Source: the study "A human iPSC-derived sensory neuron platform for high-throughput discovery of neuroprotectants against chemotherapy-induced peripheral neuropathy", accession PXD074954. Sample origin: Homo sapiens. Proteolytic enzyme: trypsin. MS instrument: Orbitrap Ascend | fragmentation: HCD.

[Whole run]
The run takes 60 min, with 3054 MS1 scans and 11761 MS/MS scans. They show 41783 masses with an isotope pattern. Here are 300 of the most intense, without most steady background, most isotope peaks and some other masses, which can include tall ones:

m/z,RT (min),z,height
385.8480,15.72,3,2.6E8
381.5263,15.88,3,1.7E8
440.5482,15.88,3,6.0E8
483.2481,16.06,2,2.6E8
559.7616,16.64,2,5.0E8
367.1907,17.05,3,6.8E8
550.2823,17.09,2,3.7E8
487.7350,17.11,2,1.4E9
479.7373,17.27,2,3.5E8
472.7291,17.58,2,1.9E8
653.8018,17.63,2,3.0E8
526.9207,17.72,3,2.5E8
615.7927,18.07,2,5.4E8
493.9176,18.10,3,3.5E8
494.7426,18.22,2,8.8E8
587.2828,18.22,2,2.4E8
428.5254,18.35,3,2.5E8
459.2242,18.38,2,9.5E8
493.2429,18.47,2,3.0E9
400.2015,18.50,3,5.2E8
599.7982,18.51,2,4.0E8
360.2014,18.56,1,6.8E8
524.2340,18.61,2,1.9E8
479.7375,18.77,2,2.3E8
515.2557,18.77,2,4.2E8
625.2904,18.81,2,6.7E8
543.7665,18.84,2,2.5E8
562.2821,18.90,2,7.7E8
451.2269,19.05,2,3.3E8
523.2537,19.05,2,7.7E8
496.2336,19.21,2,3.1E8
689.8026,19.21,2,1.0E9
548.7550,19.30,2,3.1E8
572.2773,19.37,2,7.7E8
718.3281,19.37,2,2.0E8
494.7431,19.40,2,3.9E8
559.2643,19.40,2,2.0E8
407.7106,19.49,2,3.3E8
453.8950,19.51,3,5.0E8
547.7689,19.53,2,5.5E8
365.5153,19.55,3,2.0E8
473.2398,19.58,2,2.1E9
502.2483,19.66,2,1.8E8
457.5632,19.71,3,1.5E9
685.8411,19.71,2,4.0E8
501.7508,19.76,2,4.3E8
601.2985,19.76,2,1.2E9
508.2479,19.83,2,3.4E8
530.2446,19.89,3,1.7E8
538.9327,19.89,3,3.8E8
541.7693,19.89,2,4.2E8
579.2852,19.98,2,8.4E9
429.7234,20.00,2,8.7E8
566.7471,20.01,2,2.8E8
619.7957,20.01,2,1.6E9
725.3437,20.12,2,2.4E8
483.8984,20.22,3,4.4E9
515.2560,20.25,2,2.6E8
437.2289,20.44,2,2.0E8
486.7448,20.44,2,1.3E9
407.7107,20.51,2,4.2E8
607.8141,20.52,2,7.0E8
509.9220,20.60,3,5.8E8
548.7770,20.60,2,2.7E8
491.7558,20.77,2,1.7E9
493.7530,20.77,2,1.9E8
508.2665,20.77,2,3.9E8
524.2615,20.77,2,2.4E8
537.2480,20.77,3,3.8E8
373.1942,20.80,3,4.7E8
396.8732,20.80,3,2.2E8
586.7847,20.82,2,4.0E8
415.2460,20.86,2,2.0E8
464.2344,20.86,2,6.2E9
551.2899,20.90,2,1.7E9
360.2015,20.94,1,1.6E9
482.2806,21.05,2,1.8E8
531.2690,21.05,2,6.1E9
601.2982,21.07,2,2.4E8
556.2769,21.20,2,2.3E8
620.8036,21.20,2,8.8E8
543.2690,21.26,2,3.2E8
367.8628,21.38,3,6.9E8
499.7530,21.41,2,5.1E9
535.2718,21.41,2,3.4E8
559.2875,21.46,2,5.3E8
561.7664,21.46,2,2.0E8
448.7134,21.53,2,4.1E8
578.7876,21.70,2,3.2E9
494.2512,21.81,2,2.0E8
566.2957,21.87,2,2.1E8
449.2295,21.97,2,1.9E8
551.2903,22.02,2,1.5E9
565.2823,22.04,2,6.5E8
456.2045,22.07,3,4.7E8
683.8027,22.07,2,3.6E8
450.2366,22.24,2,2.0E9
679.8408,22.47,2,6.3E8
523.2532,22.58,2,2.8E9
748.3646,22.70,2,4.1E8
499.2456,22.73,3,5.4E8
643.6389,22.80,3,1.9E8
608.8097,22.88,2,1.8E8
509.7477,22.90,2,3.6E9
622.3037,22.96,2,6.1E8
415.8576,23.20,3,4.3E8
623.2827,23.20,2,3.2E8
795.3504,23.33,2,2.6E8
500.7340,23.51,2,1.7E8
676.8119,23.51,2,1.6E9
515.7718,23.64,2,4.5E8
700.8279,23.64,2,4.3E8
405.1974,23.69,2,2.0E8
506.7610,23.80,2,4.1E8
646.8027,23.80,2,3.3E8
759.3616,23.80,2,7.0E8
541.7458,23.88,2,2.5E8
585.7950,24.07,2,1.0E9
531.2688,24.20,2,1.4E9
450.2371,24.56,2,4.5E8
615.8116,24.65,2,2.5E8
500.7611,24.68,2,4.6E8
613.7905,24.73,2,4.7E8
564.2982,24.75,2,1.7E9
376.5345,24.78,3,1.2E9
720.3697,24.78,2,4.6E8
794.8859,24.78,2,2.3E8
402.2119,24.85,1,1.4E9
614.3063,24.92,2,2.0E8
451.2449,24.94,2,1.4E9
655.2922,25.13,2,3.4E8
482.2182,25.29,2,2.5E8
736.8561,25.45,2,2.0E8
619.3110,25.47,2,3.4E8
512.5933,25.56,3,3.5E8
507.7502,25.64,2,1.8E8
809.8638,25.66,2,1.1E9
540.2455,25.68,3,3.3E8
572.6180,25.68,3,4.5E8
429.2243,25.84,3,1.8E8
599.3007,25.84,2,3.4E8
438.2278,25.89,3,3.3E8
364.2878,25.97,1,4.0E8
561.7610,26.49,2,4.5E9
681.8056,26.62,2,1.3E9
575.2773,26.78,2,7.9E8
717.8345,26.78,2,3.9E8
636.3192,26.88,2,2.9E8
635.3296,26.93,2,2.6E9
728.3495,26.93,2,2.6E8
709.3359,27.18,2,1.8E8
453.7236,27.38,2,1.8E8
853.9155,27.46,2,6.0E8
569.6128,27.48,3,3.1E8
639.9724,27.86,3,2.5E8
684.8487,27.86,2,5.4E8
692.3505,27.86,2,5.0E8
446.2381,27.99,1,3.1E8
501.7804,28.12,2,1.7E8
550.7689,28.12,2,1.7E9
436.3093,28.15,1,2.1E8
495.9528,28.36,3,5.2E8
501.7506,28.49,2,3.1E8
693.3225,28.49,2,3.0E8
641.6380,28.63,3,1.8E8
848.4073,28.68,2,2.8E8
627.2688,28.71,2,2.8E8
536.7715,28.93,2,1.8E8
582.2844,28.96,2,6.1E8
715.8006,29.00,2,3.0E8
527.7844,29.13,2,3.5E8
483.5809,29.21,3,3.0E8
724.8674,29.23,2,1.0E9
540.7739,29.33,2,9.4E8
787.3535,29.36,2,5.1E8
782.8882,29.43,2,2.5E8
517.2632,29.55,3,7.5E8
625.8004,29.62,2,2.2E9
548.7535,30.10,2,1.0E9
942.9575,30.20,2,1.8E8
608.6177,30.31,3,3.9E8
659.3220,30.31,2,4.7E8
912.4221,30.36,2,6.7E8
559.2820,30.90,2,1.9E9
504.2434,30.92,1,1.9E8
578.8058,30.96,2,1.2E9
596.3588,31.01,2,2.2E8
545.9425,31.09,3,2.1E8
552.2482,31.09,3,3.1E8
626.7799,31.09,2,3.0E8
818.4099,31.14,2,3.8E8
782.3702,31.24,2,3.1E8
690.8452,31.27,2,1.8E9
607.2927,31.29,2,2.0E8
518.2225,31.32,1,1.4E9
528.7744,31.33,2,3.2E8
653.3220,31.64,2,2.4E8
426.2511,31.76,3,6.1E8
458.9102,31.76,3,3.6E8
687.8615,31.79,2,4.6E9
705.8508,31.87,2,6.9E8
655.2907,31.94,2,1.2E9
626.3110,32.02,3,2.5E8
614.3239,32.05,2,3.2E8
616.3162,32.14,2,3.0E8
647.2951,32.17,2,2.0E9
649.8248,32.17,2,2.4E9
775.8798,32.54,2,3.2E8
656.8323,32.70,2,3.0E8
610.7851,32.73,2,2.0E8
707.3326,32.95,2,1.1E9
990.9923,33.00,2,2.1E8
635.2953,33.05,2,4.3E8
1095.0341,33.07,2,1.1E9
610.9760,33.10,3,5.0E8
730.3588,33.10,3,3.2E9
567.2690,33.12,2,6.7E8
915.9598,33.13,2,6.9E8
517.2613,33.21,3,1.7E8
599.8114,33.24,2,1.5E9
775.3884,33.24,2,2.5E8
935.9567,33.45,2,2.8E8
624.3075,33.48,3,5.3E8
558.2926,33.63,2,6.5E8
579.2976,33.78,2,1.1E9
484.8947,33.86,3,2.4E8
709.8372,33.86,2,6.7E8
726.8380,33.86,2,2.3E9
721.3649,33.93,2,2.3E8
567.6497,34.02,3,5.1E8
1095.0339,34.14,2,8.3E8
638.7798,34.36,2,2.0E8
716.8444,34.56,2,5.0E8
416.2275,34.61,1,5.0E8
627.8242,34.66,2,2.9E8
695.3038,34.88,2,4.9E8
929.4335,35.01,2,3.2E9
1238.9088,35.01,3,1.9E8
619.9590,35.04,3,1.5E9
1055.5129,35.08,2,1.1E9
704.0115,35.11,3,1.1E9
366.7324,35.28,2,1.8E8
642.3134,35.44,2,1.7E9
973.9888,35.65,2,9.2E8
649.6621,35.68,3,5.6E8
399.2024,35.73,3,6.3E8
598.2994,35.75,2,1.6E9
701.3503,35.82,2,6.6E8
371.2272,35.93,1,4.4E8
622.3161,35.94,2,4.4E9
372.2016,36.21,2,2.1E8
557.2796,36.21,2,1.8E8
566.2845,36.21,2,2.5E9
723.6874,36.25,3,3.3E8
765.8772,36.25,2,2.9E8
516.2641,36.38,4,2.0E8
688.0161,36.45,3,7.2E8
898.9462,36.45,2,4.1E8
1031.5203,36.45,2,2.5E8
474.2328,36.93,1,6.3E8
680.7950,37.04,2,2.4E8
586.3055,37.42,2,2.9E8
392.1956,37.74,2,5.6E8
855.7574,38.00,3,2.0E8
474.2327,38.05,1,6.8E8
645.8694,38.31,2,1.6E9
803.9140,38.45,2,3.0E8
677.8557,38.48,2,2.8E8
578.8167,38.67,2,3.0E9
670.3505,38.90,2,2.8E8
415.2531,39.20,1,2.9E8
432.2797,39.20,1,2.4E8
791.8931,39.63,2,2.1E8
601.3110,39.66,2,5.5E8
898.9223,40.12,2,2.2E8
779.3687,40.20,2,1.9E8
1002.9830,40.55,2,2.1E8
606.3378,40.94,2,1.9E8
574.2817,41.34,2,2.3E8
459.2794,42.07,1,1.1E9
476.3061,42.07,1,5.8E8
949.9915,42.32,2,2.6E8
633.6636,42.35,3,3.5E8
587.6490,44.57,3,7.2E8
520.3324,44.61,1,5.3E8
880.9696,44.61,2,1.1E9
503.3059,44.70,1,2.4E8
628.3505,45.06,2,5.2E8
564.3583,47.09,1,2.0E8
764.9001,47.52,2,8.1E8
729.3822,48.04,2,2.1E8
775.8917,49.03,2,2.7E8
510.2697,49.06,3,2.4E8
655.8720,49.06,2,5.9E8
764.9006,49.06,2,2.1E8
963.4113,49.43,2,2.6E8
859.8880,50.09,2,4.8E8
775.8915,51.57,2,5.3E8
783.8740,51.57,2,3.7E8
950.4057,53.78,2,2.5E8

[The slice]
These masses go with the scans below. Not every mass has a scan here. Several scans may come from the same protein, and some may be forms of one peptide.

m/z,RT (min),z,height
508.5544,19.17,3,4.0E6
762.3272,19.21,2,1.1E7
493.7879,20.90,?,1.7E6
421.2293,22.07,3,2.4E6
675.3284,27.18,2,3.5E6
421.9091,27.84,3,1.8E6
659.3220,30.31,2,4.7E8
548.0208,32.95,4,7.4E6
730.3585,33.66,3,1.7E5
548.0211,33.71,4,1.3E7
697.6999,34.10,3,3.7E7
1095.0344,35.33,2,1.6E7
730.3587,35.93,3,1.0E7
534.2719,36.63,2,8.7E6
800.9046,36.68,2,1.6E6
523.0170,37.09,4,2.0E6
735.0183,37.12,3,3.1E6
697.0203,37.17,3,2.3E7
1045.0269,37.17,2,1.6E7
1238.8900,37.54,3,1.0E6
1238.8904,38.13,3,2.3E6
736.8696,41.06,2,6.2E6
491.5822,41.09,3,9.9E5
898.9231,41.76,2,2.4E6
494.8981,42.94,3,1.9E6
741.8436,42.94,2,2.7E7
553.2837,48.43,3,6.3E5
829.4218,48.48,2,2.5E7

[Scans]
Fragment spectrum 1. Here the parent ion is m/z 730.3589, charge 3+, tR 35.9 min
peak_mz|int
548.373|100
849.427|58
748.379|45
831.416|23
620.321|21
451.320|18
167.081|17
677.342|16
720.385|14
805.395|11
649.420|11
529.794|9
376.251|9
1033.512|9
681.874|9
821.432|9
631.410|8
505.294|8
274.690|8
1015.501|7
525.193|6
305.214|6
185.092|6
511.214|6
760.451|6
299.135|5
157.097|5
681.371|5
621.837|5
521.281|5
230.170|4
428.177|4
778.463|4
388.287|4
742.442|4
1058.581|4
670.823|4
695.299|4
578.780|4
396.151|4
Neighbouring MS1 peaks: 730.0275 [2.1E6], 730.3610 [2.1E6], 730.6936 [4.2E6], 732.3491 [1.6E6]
Best candidate: [TMTpro]-AEDGATPSPS[Phospho]NETPK[TMTpro] - high
Source protein: Myristoylated alanine-rich C-kinase substrate (MARCKS, P29966)
Identified fragments: internal PS-CO = 157.10 | internal PS-H2O = 167.08 | internal PS = 185.09 | y(2) 2+ = 274.69 | cleaved tag = 305.21 | b(1) = 376.25 | y(1) = 451.32 | b(2) = 505.29 | y(7)-H3PO4 2+ = 529.79 | y(2) = 548.37 | y(7) 2+ = 578.78 | b(3) = 620.32 | y(9)-H3PO4 2+ = 621.84 | y(3)-H2O = 631.41 | y(3) = 649.42 | y(9) 2+ = 670.82 | b(4) = 677.34 | a(5) = 720.39 | b(5) = 748.38 | y(4)-H2O = 760.45 | y(4) = 778.46 | a(6) = 821.43 | b(6)-H2O = 831.42 | b(6) = 849.43 | b(8)-H2O = 1015.50 | b(8) = 1033.51 | y(7)-H3PO4 = 1058.58

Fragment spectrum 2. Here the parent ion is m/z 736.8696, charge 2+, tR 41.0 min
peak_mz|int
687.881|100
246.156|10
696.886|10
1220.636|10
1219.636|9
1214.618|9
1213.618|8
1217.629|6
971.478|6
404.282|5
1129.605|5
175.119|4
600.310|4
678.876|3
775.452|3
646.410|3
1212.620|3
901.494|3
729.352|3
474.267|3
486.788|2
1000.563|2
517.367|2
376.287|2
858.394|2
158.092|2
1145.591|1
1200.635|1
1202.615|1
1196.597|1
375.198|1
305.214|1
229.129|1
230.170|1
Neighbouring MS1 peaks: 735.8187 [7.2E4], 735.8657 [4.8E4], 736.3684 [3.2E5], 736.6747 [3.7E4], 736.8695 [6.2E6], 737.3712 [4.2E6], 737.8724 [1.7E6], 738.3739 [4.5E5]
Best candidate: [TMTpro]-VLEEGS[Phospho]VEAR - very high
Source protein: Coiled-coil domain-containing protein 124 (CCDC124, Q96CT7)
Identified fragments: y(1)-NH3 = 158.09 | y(1) = 175.12 | y(2)-NH3 = 229.13 | y(2) = 246.16 | cleaved tag = 305.21 | y(3) = 375.20 | a(1) = 376.29 | b(1) = 404.28 | y(4) = 474.27 | b(2) = 517.37 | y(6)-H3PO4 = 600.31 | b(3) = 646.41 | precursor-H3PO4 2+ = 687.88 | y(7)-H3PO4 = 729.35 | b(4) = 775.45 | y(8)-H3PO4 = 858.39 | b(6)-H3PO4 = 901.49 | y(9)-H3PO4 = 971.48 | b(7)-H3PO4 = 1000.56 | b(8)-H3PO4 = 1129.61 | b(9)-H3PO4 = 1200.64

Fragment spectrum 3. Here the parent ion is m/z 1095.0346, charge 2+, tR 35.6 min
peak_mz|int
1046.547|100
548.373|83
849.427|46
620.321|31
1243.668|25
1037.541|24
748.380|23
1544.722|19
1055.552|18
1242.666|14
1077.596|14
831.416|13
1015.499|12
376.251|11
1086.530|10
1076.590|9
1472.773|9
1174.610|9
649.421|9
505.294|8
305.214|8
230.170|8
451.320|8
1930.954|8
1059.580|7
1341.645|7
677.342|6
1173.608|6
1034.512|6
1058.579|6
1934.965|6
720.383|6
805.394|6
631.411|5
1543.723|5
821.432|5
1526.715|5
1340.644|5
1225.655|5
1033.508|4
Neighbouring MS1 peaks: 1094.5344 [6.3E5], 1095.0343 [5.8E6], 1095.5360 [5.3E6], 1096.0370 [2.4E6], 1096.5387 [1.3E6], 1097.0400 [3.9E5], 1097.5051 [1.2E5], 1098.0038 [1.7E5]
Same neutral mass as scan 1, at another charge and at about the same time. A modification may sit on another residue here, which would move the fragments between the two sites. The peaks in common include scan 1's b(2), b(3), b(4), b(5), b(6), y(1), y(2) and y(3).
Best candidate: [TMTpro]-AEDGATPS[Phospho]PSNETPK[TMTpro] - low; [TMTpro]-AEDGATPSPS[Phospho]NETPK[TMTpro] - very low; [TMTpro]-AEDGATPSPSNET[Phospho]PK[TMTpro] - very low
Localization is not certain.
Source protein: Myristoylated alanine-rich C-kinase substrate (MARCKS, P29966)
Identified fragments, assuming the first: cleaved tag = 305.21 | b(1) = 376.25 | y(1) = 451.32 | b(2) = 505.29 | y(2) = 548.37 | b(3) = 620.32 | y(3)-H2O = 631.41 | y(3) = 649.42 | b(4) = 677.34 | a(5) = 720.38 | b(5) = 748.38 | a(6) = 821.43 | b(6)-H2O = 831.42 | b(6) = 849.43 | b(8)-H3PO4 = 1015.50 | y(7)-H2O = 1058.58 | y(7)-H2O isotope = 1059.58 | y(7) = 1076.59 | precursor-NH3 2+ = 1086.53 | y(9)-H3PO4 = 1242.67 | y(9) = 1340.64 | y(9) isotope = 1341.65 | b(13)-H3PO4 = 1543.72

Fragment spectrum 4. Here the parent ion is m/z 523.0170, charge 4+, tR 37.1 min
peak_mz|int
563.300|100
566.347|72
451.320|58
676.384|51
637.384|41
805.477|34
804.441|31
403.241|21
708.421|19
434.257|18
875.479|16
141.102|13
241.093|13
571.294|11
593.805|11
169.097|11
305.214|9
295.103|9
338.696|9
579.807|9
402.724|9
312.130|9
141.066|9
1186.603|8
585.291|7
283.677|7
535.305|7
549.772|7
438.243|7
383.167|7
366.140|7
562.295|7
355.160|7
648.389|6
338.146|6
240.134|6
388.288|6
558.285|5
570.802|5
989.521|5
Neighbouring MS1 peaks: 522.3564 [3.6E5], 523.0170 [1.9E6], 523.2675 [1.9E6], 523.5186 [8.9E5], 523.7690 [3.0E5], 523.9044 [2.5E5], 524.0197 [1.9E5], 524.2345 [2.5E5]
Best candidate: [TMTpro]-EELQANGS[Phospho]APAADK[TMTpro] - very high
Source protein: Myristoylated alanine-rich C-kinase substrate (MARCKS, P29966)
Identified fragments: internal AP-CO = 141.10 | internal AP = 169.10 | internal APA = 240.13 | y(2) 2+ = 283.68 | cleaved tag = 305.21 | internal PAAD = 355.16 | y(5) 2+ = 403.24 | b(1) = 434.26 | y(1) = 451.32 | a(2) = 535.31 | b(2) = 563.30 | y(2) = 566.35 | y(3) = 637.38 | a(3) = 648.39 | b(3) = 676.38 | y(4) = 708.42 | b(4) = 804.44 | y(5) = 805.48 | b(5) = 875.48 | b(6) = 989.52 | b(9)-H3PO4 = 1186.60

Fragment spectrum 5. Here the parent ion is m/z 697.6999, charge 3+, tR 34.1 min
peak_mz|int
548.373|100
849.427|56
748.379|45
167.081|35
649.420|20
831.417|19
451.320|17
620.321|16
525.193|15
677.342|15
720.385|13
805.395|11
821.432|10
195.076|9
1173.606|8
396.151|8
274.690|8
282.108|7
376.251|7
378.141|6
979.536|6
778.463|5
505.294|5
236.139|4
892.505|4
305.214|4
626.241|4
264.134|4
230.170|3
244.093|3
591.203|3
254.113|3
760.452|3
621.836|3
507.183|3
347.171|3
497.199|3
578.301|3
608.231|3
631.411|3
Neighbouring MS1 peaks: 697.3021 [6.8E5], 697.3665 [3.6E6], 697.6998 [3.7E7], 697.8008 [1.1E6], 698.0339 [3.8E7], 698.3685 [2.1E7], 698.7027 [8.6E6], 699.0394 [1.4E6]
Against scan 1, the neutral mass is about 97.98 Da lighter. Recurring here: scan 1's b(4), b(5), b(6), y(1), y(2), y(2) 2+, y(3) and y(4). Moved by the same mass, divided by the ion's charge: that scan's y(9) 2+ to 621.84.
Best candidate: [TMTpro]-AEDGATPS[Dehydrated]PSNETPK[TMTpro] - moderate
Source protein: Myristoylated alanine-rich C-kinase substrate (MARCKS, P29966), if the peptide is right
Identified fragments: internal PS[Dehydrated] = 167.08 | internal NE = 244.09 | internal S[Dehydrated]PS = 254.11 | internal PS[Dehydrated]P = 264.13 | y(2) 2+ = 274.69 | cleaved tag = 305.21 | b(1) = 376.25 | y(1) = 451.32 | b(2) = 505.29 | y(2) = 548.37 | b(3) = 620.32 | y(9) 2+ = 621.84 | y(3)-H2O = 631.41 | y(3) = 649.42 | b(4) = 677.34 | a(5) = 720.39 | b(5) = 748.38 | y(4)-H2O = 760.45 | y(4) = 778.46 | a(6) = 821.43 | b(6)-H2O = 831.42 | b(6) = 849.43 | y(5) = 892.51 | y(6) = 979.54

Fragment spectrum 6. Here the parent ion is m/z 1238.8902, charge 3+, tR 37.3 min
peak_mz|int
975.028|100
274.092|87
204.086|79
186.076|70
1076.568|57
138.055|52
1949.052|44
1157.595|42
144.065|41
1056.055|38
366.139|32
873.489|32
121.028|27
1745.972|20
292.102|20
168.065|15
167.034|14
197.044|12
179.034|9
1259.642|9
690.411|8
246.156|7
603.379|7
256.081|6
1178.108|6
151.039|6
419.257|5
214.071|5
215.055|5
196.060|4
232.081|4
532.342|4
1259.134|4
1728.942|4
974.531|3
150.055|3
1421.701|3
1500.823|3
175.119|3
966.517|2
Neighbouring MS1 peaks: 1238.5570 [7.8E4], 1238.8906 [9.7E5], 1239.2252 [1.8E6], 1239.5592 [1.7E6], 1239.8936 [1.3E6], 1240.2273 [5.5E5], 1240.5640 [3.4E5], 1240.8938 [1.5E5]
Best candidate: [TMTpro]-NLASPSPSTLVEAR and O-linked sugar of composition HexNAc3Hex3NeuAc3 (+1968.683 Da), position not fixed by the fragments - high
Source protein: Brevican core protein (BCAN, Q96GW7)
Identified fragments: HexNAc fragment oxonium = 138.06 | HexNAc fragment oxonium = 144.07 | HexNAc-2H2O oxonium = 168.07 | y(1) = 175.12 | HexNAc-H2O oxonium = 186.08 | HexNAc oxonium = 204.09 | y(2) = 246.16 | NeuAc-H2O oxonium = 274.09 | NeuAc oxonium = 292.10 | HexHexNAc oxonium = 366.14 | b(1) = 419.26 | b(2) = 532.34 | b(3) = 603.38 | b(4) = 690.41 | Y0 2+ = 873.49 | Y1 2+ = 975.03 | b(12) = 1500.82 | Y0 = 1745.97 | Y1 = 1949.05

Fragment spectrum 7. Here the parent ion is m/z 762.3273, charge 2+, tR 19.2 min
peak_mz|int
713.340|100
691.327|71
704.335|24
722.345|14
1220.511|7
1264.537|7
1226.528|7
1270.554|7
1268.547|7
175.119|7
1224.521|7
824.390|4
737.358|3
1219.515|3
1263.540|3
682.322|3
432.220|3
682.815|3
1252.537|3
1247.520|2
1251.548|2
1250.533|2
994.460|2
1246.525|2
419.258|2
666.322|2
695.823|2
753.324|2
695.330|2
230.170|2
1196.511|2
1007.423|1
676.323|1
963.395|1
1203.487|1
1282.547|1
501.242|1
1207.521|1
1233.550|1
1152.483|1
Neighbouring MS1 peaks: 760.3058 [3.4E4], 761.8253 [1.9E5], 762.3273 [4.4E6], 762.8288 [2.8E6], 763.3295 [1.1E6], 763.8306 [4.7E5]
Best candidate: [TMTpro]-NC[Carbamidomethyl]SASTS[Phospho]QER - high; [TMTpro]-NC[Carbamidomethyl]SAST[Phospho]SQER - very low
Localization is not certain.
Source protein: Isoform 3 of ADP-ribosylation factor-like protein 6-interacting protein 4 (ARL6IP4, Q66PJ3-3) (or a close relative)
Identified fragments, assuming the first: y(1) = 175.12 | b(1) = 419.26 | y(3) = 432.22 | y(4)-H3PO4 = 501.24 | b(3) = 666.32 | precursor-H3PO4 2+ = 713.34 | b(4) = 737.36 | precursor-H2O 2+ = 753.32 | b(5) = 824.39 | b(7)-H3PO4 = 994.46 | y(9)-H3PO4 = 1007.42

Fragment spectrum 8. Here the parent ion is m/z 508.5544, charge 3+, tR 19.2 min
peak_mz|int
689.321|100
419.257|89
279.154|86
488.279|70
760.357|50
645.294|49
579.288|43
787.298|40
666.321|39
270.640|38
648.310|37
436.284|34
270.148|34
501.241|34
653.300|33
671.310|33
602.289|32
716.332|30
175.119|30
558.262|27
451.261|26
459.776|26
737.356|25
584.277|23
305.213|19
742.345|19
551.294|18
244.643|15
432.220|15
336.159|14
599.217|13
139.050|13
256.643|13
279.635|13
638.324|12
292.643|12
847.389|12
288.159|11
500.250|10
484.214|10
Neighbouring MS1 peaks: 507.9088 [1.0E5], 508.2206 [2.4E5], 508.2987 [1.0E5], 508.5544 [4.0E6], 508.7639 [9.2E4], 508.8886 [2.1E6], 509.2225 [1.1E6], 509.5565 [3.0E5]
The same neutral mass as scan 7, in a different charge state and at about the same time. The peaks in common include scan 7's b(1), b(3), b(4), y(1) and y(3).
Best candidate: [TMTpro]-NC[Carbamidomethyl]SASTS[Phospho]QER - very high
Source protein: Isoform 3 of ADP-ribosylation factor-like protein 6-interacting protein 4 (ARL6IP4, Q66PJ3-3) (or a close relative)
Identified fragments: y(1) = 175.12 | cleaved tag = 305.21 | b(1) = 419.26 | y(3) = 432.22 | y(4)-H3PO4 = 501.24 | a(2) = 551.29 | b(2) = 579.29 | y(4) = 599.22 | y(5)-H3PO4 = 602.29 | a(3) = 638.32 | b(3)-H2O = 648.31 | b(3) = 666.32 | y(6)-H3PO4 = 689.32 | b(4) = 737.36 | y(7)-H3PO4 = 760.36 | y(6) = 787.30 | y(8)-H3PO4 = 847.39

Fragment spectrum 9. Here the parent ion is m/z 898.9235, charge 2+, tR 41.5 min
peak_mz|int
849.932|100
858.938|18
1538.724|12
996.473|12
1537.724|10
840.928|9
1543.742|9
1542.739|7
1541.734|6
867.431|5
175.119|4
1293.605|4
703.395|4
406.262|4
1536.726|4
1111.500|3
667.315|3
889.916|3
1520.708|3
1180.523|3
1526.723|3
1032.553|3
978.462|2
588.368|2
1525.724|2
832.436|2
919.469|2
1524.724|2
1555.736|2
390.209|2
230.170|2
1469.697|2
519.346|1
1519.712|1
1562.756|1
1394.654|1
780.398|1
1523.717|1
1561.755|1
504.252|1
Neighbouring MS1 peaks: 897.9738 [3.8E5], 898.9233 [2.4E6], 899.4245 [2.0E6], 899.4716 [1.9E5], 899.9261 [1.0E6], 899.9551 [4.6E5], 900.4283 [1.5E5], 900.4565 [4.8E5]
Best candidate: [TMTpro]-TLS[Phospho]DESIYNSQR - very high
Source protein: Signal-induced proliferation-associated 1-like protein 1 (SIPA1L1, O43166)
Identified fragments: y(1) = 175.12 | y(3) = 390.21 | b(1) = 406.26 | y(4) = 504.25 | b(2) = 519.35 | b(3)-H3PO4 = 588.37 | y(5) = 667.32 | b(4)-H3PO4 = 703.40 | y(6) = 780.40 | b(5)-H3PO4 = 832.44 | precursor-H3PO4 2+ = 849.93 | y(7) = 867.43 | precursor-H2O 2+ = 889.92 | b(6)-H3PO4 = 919.47 | y(8)-H2O = 978.46 | y(8) = 996.47 | b(7)-H3PO4 = 1032.55 | y(9) = 1111.50 | y(10)-H3PO4 = 1180.52

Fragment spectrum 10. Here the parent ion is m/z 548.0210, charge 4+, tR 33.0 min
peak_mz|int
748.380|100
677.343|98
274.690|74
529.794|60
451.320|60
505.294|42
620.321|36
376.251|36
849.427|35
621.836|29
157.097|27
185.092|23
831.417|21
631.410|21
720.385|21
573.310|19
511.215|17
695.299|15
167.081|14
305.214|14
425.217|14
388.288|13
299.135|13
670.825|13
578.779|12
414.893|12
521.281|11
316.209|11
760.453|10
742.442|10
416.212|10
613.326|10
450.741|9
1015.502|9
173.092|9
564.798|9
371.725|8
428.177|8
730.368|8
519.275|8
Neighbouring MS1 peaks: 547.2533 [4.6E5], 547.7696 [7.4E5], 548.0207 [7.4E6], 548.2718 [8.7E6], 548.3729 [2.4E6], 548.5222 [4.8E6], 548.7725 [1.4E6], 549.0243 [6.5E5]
The same neutral mass as scan 1, at another charge, but 3 min earlier. A modification may sit on another residue here, which would move the fragments between the two sites. The peaks in common include that scan's b(3), b(4), b(5), b(6), y(1), y(2) 2+, y(7) 2+ and y(9) 2+.
Best candidate: [TMTpro]-AEDGATPSPSNET[Phospho]PK[TMTpro] - high
Source protein: Myristoylated alanine-rich C-kinase substrate (MARCKS, P29966)
Identified fragments: internal PS-CO = 157.10 | internal PS-H2O = 167.08 | internal AT = 173.09 | internal PS = 185.09 | y(2) 2+ = 274.69 | internal PSN = 299.14 | cleaved tag = 305.21 | y(3)-H3PO4 2+ = 316.21 | b(1) = 376.25 | internal PSNE = 428.18 | y(1) = 451.32 | b(2) = 505.29 | y(7)-H3PO4 2+ = 529.79 | y(8)-H3PO4 2+ = 573.31 | y(7) 2+ = 578.78 | b(3) = 620.32 | y(9)-H3PO4 2+ = 621.84 | y(3)-H3PO4 = 631.41 | y(9) 2+ = 670.83 | b(4) = 677.34 | a(5) = 720.39 | b(5)-H2O = 730.37 | b(5) = 748.38 | y(4)-H3PO4 = 760.45 | b(6)-H2O = 831.42 | b(6) = 849.43 | b(8)-H2O = 1015.50

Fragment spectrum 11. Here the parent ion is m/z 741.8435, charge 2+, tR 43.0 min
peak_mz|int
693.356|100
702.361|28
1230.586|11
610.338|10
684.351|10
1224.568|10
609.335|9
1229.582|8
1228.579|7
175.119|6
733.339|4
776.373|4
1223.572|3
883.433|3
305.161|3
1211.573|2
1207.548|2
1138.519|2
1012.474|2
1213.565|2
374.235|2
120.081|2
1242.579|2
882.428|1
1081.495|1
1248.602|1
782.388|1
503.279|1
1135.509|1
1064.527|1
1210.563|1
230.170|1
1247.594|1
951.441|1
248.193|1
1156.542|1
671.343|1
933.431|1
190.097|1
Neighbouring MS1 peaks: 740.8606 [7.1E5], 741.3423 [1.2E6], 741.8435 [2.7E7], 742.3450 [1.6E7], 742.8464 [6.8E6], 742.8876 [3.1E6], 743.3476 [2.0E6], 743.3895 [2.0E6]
Best candidate: [TMTpro]-S[Phospho]ETGDSSIFR - high
Source protein: Signal-induced proliferation-associated 1-like protein 1 (SIPA1L1, O43166)
Identified fragments: immonium F = 120.08 | y(1) = 175.12 | y(2)-NH3 = 305.16 | b(2)-H3PO4 = 503.28 | y(5) = 609.34 | precursor-NH3 2+ = 733.34 | b(5)-H3PO4 = 776.37 | y(8) = 882.43

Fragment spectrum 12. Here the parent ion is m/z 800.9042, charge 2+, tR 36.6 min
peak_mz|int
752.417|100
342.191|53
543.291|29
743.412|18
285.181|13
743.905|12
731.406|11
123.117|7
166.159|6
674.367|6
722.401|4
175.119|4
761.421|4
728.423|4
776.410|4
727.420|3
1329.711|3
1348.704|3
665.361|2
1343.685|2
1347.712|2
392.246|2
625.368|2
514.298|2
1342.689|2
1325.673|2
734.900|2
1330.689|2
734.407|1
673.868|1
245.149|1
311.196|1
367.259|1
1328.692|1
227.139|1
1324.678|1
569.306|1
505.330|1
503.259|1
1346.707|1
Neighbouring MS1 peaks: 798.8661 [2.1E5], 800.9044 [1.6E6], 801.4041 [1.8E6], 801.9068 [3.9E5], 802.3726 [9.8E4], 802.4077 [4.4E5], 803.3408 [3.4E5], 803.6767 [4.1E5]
Best candidate: [TMTpro]-SISS[Phospho]DGRPLER - low; [TMTpro]-SIS[Phospho]SDGRPLER - low
Localization is not certain.
Source protein: Signal-induced proliferation-associated 1-like protein 1 (SIPA1L1, O43166)
Identified fragments, assuming the first: y(1) = 175.12 | b(1) = 392.25 | b(2) = 505.33 | y(4) = 514.30 | y(6) = 727.42 | b(5)-H3PO4 = 776.41

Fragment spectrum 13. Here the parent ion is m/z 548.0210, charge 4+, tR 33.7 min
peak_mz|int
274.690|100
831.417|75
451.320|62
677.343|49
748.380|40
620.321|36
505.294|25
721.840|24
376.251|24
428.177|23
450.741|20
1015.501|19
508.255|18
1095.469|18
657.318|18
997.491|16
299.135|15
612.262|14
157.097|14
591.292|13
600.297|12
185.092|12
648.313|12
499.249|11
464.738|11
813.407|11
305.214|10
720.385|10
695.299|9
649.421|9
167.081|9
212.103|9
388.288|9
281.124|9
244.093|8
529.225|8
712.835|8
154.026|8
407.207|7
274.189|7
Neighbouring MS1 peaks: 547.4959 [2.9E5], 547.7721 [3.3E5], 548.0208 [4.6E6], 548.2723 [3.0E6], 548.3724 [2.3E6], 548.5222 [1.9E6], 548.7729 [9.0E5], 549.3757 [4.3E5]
Same precursor as scan 10. A modification may sit on another residue here, which would move the fragments between the two sites. Shared peaks include scan 10's b(1), b(2), b(3), b(4), b(5), y(1) and y(2) 2+.
Best candidate: [TMTpro]-AEDGAT[Phospho]PSPSNETPK[TMTpro] - high
Source protein: Myristoylated alanine-rich C-kinase substrate (MARCKS, P29966)
Identified fragments: internal PS-CO = 157.10 | internal PS-H2O = 167.08 | internal PS = 185.09 | internal NE = 244.09 | y(2) 2+ = 274.69 | internal PSN-H2O = 281.12 | internal PSN = 299.14 | cleaved tag = 305.21 | b(1) = 376.25 | internal PSNE = 428.18 | y(1) = 451.32 | b(2) = 505.29 | internal PSNET = 529.23 | internal PSPSNE = 612.26 | b(3) = 620.32 | y(3) = 649.42 | b(4) = 677.34 | y(10)-NH3 2+ = 712.84 | a(5) = 720.39 | b(5) = 748.38 | b(6)-H3PO4 = 831.42 | b(8)-H3PO4 = 1015.50 | b(8)-H2O = 1095.47

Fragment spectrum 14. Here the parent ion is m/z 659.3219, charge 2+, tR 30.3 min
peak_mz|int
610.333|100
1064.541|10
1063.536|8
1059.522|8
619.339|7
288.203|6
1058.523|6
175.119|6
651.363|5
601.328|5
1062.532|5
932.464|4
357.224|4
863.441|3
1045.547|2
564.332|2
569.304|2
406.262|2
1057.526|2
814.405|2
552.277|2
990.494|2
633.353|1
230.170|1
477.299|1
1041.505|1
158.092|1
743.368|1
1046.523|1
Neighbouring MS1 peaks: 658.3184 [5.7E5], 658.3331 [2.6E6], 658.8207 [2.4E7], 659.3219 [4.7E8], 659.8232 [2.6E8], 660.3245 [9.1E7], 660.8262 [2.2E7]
Best candidate: [TMTpro]-TASSPDS[Phospho]LR - very high
Source protein: Plexin-A1 (PLXNA1, Q9UIW2) (or a close relative)
Identified fragments: y(1)-NH3 = 158.09 | y(1) = 175.12 | y(2) = 288.20 | y(3)-H3PO4 = 357.22 | b(1) = 406.26 | b(2) = 477.30 | b(3) = 564.33 | y(5)-H3PO4 = 569.30 | precursor-H3PO4 2+ = 610.33 | b(4)-H2O = 633.35 | b(4) = 651.36 | y(7)-H3PO4 = 743.37 | y(8)-H3PO4 = 814.41 | b(6) = 863.44 | b(7)-H3PO4 = 932.46 | b(8)-H3PO4 = 1045.55

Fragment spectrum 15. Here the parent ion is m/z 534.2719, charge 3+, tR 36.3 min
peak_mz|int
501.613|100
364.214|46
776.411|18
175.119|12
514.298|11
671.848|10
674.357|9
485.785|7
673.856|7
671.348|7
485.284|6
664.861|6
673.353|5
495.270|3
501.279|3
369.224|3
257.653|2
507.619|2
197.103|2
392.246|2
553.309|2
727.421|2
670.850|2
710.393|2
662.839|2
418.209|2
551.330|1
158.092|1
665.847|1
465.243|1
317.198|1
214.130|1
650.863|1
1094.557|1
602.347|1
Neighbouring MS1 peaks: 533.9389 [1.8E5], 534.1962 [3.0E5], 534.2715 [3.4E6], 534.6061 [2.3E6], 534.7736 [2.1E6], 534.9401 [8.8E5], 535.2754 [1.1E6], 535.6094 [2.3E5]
Best candidate: [TMTpro]-SIS[Phospho]SDGRPLER - high; [TMTpro]-S[Phospho]ISSDGRPLER - very low; [TMTpro]-SISS[Phospho]DGRPLER - very low
Localization is not certain.
Source protein: Signal-induced proliferation-associated 1-like protein 1 (SIPA1L1, O43166)
Identified fragments, assuming the first: y(1)-NH3 = 158.09 | y(1) = 175.12 | internal GR = 214.13 | y(4) 2+ = 257.65 | y(6) 2+ = 364.21 | b(1) = 392.25 | y(8) 2+ = 465.24 | b(7)-H3PO4 2+ = 495.27 | precursor-H3PO4 3+ = 501.61 | y(4) = 514.30 | b(10)-H3PO4 2+ = 664.86 | y(6)-NH3 = 710.39 | y(6) = 727.42 | b(5)-H3PO4 = 776.41

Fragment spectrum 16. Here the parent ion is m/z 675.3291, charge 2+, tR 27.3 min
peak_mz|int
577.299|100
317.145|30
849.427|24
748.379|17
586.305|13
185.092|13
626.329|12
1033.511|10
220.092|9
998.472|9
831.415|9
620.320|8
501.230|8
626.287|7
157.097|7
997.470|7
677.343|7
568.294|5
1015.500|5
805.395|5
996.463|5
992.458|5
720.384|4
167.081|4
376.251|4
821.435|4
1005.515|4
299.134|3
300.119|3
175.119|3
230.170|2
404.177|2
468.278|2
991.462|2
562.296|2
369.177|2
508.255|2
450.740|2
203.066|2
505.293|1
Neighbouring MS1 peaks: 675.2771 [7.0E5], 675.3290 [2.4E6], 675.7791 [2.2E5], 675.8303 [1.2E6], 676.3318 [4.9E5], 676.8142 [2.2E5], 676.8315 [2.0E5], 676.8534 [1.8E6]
Relative to scan 1, this peptide measures about 839.41 Da lighter. Shared peaks include scan 1's b(1), b(2), b(3), b(4), b(5), b(6) and b(8).
Best candidate: [TMTpro]-AEDGATPSPSN - very high
Source protein: Myristoylated alanine-rich C-kinase substrate (MARCKS, P29966)
Identified fragments: y(2)-NH3 = 203.07 | y(2) = 220.09 | y(3)-H2O = 299.13 | y(3)-NH3 = 300.12 | y(3) = 317.15 | internal PSPS = 369.18 | b(1) = 376.25 | y(4) = 404.18 | y(5) = 501.23 | b(2) = 505.29 | b(3) = 620.32 | b(4) = 677.34 | a(5) = 720.38 | b(5) = 748.38 | a(6) = 821.44 | b(6)-H2O = 831.42 | b(6) = 849.43 | a(8) = 1005.52 | b(8)-H2O = 1015.50 | b(8) = 1033.51

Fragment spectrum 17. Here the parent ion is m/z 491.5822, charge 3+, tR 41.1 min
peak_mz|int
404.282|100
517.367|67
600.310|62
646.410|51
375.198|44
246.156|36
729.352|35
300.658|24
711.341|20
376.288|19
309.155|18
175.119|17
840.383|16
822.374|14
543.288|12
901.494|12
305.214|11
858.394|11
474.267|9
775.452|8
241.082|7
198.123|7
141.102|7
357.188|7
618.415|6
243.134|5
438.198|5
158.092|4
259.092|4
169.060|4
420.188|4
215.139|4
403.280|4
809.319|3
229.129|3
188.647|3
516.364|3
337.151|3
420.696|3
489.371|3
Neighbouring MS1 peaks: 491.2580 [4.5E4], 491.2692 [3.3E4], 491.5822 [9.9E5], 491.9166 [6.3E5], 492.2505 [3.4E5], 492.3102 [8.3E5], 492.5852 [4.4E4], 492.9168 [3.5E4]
Same neutral mass as scan 2, at another charge and at about the same time. Shared peaks include that scan's b(1), b(2), b(3), b(4), y(1), y(2), y(3) and y(4).
Best candidate: [TMTpro]-VLEEGS[Phospho]VEAR - very high
Source protein: Coiled-coil domain-containing protein 124 (CCDC124, Q96CT7)
Identified fragments: y(1)-NH3 = 158.09 | y(1) = 175.12 | internal LE-CO = 215.14 | y(2)-NH3 = 229.13 | internal EE-H2O = 241.08 | internal LE = 243.13 | y(2) = 246.16 | internal EE = 259.09 | y(6)-H3PO4 2+ = 300.66 | cleaved tag = 305.21 | y(3)-H2O = 357.19 | y(3) = 375.20 | a(1) = 376.29 | b(1) = 404.28 | y(4) = 474.27 | a(2) = 489.37 | b(2) = 517.37 | y(5)-H3PO4 = 543.29 | y(6)-H3PO4 = 600.31 | a(3) = 618.42 | b(3) = 646.41 | y(7)-H3PO4 = 729.35 | b(4) = 775.45 | y(7)-H2O = 809.32 | y(8)-H3PO4 = 858.39 | b(6)-H3PO4 = 901.49

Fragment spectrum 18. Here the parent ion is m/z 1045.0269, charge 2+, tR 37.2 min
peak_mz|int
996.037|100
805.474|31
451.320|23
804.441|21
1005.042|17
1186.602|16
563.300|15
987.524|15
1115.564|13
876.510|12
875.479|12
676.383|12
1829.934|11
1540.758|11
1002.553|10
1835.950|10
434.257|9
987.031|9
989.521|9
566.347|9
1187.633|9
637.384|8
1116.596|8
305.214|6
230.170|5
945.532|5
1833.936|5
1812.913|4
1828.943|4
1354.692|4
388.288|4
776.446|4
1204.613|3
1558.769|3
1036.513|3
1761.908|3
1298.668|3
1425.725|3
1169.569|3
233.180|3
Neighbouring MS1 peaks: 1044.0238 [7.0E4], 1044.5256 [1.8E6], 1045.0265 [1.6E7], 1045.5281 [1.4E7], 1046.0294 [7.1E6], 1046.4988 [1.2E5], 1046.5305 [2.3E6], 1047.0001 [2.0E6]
Same neutral mass as scan 4, at another charge and at about the same time. The peaks in common include scan 4's b(3), b(4), b(5), b(6), y(1), y(2), y(3) and y(5).
Best candidate: [TMTpro]-EELQANGS[Phospho]APAADK[TMTpro] - very high
Source protein: Myristoylated alanine-rich C-kinase substrate (MARCKS, P29966)
Identified fragments: cleaved tag = 305.21 | b(1) = 434.26 | y(1) = 451.32 | b(2) = 563.30 | y(2) = 566.35 | y(3) = 637.38 | b(3) = 676.38 | a(4) = 776.45 | b(4) = 804.44 | y(5) = 805.47 | b(5) = 875.48 | y(6) = 876.51 | y(7)-H3PO4 = 945.53 | b(6) = 989.52 | precursor-H3PO4 2+ = 996.04 | y(8)-H3PO4 = 1002.55 | precursor-NH3 2+ = 1036.51 | b(8)-H3PO4 = 1115.56 | y(9)-H3PO4 = 1116.60 | b(9)-H3PO4 = 1186.60 | y(10)-H3PO4 = 1187.63 | b(11)-H3PO4 = 1354.69 | b(12)-H3PO4 = 1425.73 | b(13)-H3PO4 = 1540.76

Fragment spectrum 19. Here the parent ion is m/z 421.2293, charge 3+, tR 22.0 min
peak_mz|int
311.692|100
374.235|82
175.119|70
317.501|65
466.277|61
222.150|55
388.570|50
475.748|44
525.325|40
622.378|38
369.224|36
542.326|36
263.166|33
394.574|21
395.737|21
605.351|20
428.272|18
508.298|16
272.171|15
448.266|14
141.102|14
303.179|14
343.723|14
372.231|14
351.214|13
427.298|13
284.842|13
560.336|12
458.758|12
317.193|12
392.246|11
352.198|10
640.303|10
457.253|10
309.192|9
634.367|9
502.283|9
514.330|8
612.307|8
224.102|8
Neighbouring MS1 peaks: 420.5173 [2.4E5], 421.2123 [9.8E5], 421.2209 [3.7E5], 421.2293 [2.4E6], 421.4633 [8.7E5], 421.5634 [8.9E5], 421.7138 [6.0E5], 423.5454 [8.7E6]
Best candidate: [TMTpro]-S[Phospho]PAPRPPR - very high
Source protein: Matrix metalloproteinase-14 (MMP14, P50281)
Identified fragments: y(1) = 175.12 | y(4) 2+ = 263.17 | y(2) = 272.17 | y(5)-NH3 2+ = 303.18 | y(5) 2+ = 311.69 | y(3)-H2O = 351.21 | y(3)-NH3 = 352.20 | y(3) = 369.22 | precursor-H3PO4 3+ = 388.57 | y(7) 2+ = 395.74 | internal PRPP = 448.27 | y(4)-NH3 = 508.30 | y(4) = 525.33 | b(3)-H3PO4 = 542.33 | y(5)-NH3 = 605.35 | a(3) = 612.31 | y(5) = 622.38 | b(3) = 640.30

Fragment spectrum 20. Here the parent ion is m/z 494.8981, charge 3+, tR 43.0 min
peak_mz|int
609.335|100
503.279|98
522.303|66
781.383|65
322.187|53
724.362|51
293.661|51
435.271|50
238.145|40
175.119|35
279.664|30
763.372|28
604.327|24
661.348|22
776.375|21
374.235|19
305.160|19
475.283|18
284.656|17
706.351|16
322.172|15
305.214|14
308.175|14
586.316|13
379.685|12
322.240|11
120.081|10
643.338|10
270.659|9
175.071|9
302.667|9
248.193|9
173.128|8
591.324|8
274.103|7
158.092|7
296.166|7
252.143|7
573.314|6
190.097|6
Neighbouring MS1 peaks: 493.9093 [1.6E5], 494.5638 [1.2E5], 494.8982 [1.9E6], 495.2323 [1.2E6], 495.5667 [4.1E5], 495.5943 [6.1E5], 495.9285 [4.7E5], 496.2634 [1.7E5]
Best candidate: [TMTpro]-S[Phospho]ETGDSSIFR - very high
Source protein: Signal-induced proliferation-associated 1-like protein 1 (SIPA1L1, O43166)
Identified fragments: immonium F = 120.08 | y(1)-NH3 = 158.09 | internal SS = 175.07 | y(1) = 175.12 | internal TGD = 274.10 | y(5)-H2O 2+ = 296.17 | y(2)-NH3 = 305.16 | cleaved tag = 305.21 | y(2) = 322.19 | y(3) = 435.27 | b(2)-H3PO4 = 503.28 | y(4) = 522.30 | y(5)-H2O = 591.32 | b(3)-H3PO4 = 604.33 | y(5) = 609.34 | b(4)-H3PO4 = 661.35 | y(6)-H2O = 706.35 | y(6) = 724.36 | y(7)-H2O = 763.37 | b(5)-H3PO4 = 776.38 | y(7) = 781.38

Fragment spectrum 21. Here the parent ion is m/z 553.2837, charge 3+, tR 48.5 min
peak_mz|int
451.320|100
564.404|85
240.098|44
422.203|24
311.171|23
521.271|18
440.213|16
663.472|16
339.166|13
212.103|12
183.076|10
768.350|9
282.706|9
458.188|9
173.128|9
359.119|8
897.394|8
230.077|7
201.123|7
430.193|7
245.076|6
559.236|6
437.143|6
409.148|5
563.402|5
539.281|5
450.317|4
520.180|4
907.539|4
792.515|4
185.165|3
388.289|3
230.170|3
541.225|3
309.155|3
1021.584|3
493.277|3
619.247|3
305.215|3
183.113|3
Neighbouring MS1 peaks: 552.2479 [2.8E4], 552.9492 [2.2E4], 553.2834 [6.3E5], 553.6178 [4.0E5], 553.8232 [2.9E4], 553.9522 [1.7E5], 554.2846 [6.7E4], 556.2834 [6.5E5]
Best candidate: [Acetyl]-AS[Phospho]GVTVNDEVIK[TMTpro] - very high
Source protein: Cofilin-2 (CFL2, Q9Y281)
Identified fragments: internal VT-CO = 173.13 | b(2)-H3PO4 = 183.08 | internal VT-H2O = 183.11 | internal VT = 201.12 | internal ND = 230.08 | b(3)-H3PO4 = 240.10 | internal DE = 245.08 | y(2) 2+ = 282.71 | cleaved tag = 305.22 | b(4)-H3PO4 = 339.17 | internal NDE = 359.12 | a(4) = 409.15 | internal TVND = 430.19 | b(4) = 437.14 | b(5)-H3PO4 = 440.21 | y(1) = 451.32 | internal VNDE = 458.19 | b(5)-H2O = 520.18 | b(6)-H3PO4 = 539.28 | y(2) = 564.40 | b(6)-H2O = 619.25 | y(3) = 663.47 | b(8)-H3PO4 = 768.35 | y(4) = 792.52 | b(9)-H3PO4 = 897.39 | y(5) = 907.54 | y(6) = 1021.58

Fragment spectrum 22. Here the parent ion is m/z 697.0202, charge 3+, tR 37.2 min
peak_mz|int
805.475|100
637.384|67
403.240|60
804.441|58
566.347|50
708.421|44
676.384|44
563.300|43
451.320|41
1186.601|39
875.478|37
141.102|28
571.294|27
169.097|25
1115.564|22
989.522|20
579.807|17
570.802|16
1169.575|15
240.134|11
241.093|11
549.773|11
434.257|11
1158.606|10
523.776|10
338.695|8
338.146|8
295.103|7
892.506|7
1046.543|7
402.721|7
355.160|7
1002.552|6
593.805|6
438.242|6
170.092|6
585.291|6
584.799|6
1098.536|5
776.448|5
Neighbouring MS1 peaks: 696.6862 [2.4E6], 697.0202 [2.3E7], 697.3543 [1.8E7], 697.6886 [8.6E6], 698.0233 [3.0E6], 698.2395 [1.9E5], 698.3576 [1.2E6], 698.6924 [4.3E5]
The same neutral mass as scan 4, in a different charge state and at about the same time. Shared peaks include that scan's b(5), b(6), y(1), y(2), y(3), y(4), y(5) and y(5) 2+.
Best candidate: [TMTpro]-EELQANGS[Phospho]APAADK[TMTpro] - very high
Source protein: Myristoylated alanine-rich C-kinase substrate (MARCKS, P29966)
Identified fragments: internal AP-CO = 141.10 | internal AP = 169.10 | internal APA = 240.13 | internal PAAD = 355.16 | y(5) 2+ = 403.24 | b(1) = 434.26 | y(1) = 451.32 | b(2) = 563.30 | y(2) = 566.35 | y(3) = 637.38 | b(3) = 676.38 | y(4) = 708.42 | a(4) = 776.45 | b(4) = 804.44 | y(5) = 805.48 | b(5) = 875.48 | b(6) = 989.52 | y(8)-H3PO4 = 1002.55 | b(7) = 1046.54 | b(8)-H3PO4 = 1115.56 | b(9)-H3PO4 = 1186.60

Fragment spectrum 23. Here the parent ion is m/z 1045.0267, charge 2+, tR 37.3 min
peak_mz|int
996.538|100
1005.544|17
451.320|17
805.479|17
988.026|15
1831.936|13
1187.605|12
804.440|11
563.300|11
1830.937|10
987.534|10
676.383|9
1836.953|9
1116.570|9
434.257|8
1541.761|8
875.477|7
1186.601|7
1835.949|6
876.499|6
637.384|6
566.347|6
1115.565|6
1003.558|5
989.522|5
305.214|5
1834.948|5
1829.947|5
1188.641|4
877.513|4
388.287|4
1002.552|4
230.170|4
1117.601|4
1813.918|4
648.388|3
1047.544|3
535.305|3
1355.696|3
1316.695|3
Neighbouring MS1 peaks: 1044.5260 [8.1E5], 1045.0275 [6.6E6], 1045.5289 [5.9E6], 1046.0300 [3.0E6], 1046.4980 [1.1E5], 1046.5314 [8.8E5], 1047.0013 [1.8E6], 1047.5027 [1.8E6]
The same neutral mass as scan 4, at another charge and at about the same time. Shared peaks include scan 4's b(3), b(4), b(5), b(6), y(1), y(2), y(3) and y(5).
Best candidate: [TMTpro]-EELQANGS[Phospho]APAADK[TMTpro] - very high
Source protein: Myristoylated alanine-rich C-kinase substrate (MARCKS, P29966)
Identified fragments: cleaved tag = 305.21 | b(1) = 434.26 | y(1) = 451.32 | a(2) = 535.31 | b(2) = 563.30 | y(2) = 566.35 | y(3) = 637.38 | a(3) = 648.39 | b(3) = 676.38 | b(4) = 804.44 | y(5) = 805.48 | b(5) = 875.48 | b(6) = 989.52 | y(8)-H3PO4 = 1002.55 | b(8)-H3PO4 = 1115.57 | b(9)-H3PO4 = 1186.60

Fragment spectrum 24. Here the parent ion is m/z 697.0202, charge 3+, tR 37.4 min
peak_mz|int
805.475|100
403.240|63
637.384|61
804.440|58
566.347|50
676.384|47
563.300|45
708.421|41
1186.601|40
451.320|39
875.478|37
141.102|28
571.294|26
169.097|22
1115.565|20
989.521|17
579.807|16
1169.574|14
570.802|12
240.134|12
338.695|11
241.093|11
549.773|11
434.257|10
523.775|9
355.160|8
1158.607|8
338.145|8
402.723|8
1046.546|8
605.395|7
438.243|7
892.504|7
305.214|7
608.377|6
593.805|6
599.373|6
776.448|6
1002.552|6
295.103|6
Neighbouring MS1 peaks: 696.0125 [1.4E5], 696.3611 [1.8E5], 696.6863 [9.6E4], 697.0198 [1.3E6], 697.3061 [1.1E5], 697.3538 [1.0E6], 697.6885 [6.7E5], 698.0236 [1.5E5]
Same precursor as scan 22 and at about the same time. Shared peaks include scan 22's b(6), b(7), y(1), y(2), y(3), y(4), y(5) and y(5) 2+.
Best candidate: [TMTpro]-EELQANGS[Phospho]APAADK[TMTpro] - very high
Source protein: Myristoylated alanine-rich C-kinase substrate (MARCKS, P29966)
Identified fragments: internal AP-CO = 141.10 | internal AP = 169.10 | internal APA = 240.13 | cleaved tag = 305.21 | internal PAAD = 355.16 | y(5) 2+ = 403.24 | b(1) = 434.26 | y(1) = 451.32 | b(2) = 563.30 | y(2) = 566.35 | y(3) = 637.38 | b(3) = 676.38 | y(4) = 708.42 | a(4) = 776.45 | b(4) = 804.44 | y(5) = 805.48 | b(5) = 875.48 | b(6) = 989.52 | y(8)-H3PO4 = 1002.55 | b(7) = 1046.55 | b(8)-H3PO4 = 1115.57 | b(9)-H3PO4 = 1186.60

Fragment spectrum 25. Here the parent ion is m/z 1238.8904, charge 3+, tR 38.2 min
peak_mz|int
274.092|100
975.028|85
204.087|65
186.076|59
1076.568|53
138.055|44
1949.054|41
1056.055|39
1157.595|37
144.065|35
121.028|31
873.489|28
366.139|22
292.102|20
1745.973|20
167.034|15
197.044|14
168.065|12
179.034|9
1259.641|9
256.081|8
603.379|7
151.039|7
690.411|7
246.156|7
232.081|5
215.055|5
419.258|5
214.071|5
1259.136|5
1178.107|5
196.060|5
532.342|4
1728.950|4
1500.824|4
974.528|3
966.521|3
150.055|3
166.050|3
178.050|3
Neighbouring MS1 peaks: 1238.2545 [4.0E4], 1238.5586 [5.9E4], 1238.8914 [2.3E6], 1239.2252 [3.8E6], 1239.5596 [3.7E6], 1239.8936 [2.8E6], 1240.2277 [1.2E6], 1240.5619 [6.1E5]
Best candidate: no confident match

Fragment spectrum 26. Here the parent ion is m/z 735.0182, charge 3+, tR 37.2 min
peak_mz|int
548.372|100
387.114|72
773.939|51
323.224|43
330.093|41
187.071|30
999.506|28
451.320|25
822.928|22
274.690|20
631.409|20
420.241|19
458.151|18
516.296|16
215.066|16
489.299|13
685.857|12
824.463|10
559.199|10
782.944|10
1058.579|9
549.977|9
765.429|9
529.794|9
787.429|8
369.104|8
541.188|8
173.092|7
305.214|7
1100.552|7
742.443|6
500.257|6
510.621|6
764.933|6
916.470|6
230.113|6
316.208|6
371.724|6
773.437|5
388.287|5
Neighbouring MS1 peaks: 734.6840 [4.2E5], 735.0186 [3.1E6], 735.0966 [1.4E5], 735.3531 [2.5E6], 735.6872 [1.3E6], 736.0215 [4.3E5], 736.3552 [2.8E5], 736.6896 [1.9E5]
Best candidate: no confident match

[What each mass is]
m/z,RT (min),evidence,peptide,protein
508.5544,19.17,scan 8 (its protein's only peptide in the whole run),[TMTpro]-NC[Carbamidomethyl]SASTS[Phospho]QER,ARL6IP4 (or a close relative) (rests on one peptide)
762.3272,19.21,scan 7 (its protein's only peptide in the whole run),[TMTpro]-NC[Carbamidomethyl]SASTS[Phospho]QER (site uncertain),ARL6IP4 (or a close relative) (rests on one peptide)
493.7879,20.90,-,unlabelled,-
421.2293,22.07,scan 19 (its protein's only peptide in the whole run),[TMTpro]-S[Phospho]PAPRPPR,MMP14 (rests on one peptide)
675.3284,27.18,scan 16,[TMTpro]-AEDGATPSPSN,MARCKS
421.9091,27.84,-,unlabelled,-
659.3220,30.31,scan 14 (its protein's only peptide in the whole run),[TMTpro]-TASSPDS[Phospho]LR,PLXNA1 (or a close relative) (rests on one peptide)
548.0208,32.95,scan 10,[TMTpro]-AEDGATPSPSNET[Phospho]PK[TMTpro],MARCKS
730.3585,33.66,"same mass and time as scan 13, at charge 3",[TMTpro]-AEDGAT[Phospho]PSPSNETPK[TMTpro],MARCKS
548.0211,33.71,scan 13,[TMTpro]-AEDGAT[Phospho]PSPSNETPK[TMTpro],MARCKS
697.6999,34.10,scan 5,[TMTpro]-AEDGATPS[Dehydrated]PSNETPK[TMTpro] (uncertain),"MARCKS, if the peptide is right"
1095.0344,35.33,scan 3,[TMTpro]-AEDGATPS[Phospho]PSNETPK[TMTpro] (site uncertain),MARCKS
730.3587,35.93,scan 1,[TMTpro]-AEDGATPSPS[Phospho]NETPK[TMTpro],MARCKS
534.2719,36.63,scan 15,[TMTpro]-SIS[Phospho]SDGRPLER (site uncertain),SIPA1L1
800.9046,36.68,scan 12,[TMTpro]-SISS[Phospho]DGRPLER (site uncertain),SIPA1L1
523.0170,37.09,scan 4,[TMTpro]-EELQANGS[Phospho]APAADK[TMTpro],MARCKS
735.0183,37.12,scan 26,unlabelled,-
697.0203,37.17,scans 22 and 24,[TMTpro]-EELQANGS[Phospho]APAADK[TMTpro],MARCKS
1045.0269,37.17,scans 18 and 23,[TMTpro]-EELQANGS[Phospho]APAADK[TMTpro],MARCKS
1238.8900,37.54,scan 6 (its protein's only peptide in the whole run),[TMTpro]-NLASPSPSTLVEAR with O-linked sugar of composition HexNAc3Hex3NeuAc3 (+1968.683 Da) (unlocalised),BCAN (rests on one peptide)
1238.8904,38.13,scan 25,unlabelled,-
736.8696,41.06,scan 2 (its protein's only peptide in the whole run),[TMTpro]-VLEEGS[Phospho]VEAR,CCDC124 (rests on one peptide)
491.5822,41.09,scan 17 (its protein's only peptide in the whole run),[TMTpro]-VLEEGS[Phospho]VEAR,CCDC124 (rests on one peptide)
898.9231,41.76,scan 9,[TMTpro]-TLS[Phospho]DESIYNSQR,SIPA1L1
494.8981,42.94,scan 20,[TMTpro]-S[Phospho]ETGDSSIFR,SIPA1L1
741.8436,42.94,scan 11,[TMTpro]-S[Phospho]ETGDSSIFR,SIPA1L1
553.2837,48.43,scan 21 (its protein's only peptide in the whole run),[Acetyl]-AS[Phospho]GVTVNDEVIK[TMTpro],CFL2 (rests on one peptide)
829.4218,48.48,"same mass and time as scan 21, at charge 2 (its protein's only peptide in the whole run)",[Acetyl]-AS[Phospho]GVTVNDEVIK[TMTpro],CFL2 (rests on one peptide)

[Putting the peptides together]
- Scans 1, 3, 4, 10, 13, 16, 18, 22, 23 and 24: 3 peptides of Myristoylated alanine-rich C-kinase substrate (MARCKS, P29966). These scans cover residues 56-69 and 138-152 of its 332 residues. Scan 5 may belong here too.
- Scans 9, 11, 12, 15 and 20: 3 peptides of Signal-induced proliferation-associated 1-like protein 1 (SIPA1L1, O43166). These scans cover residues 288-297, 1114-1124 and 1583-1594 of its 1804 residues.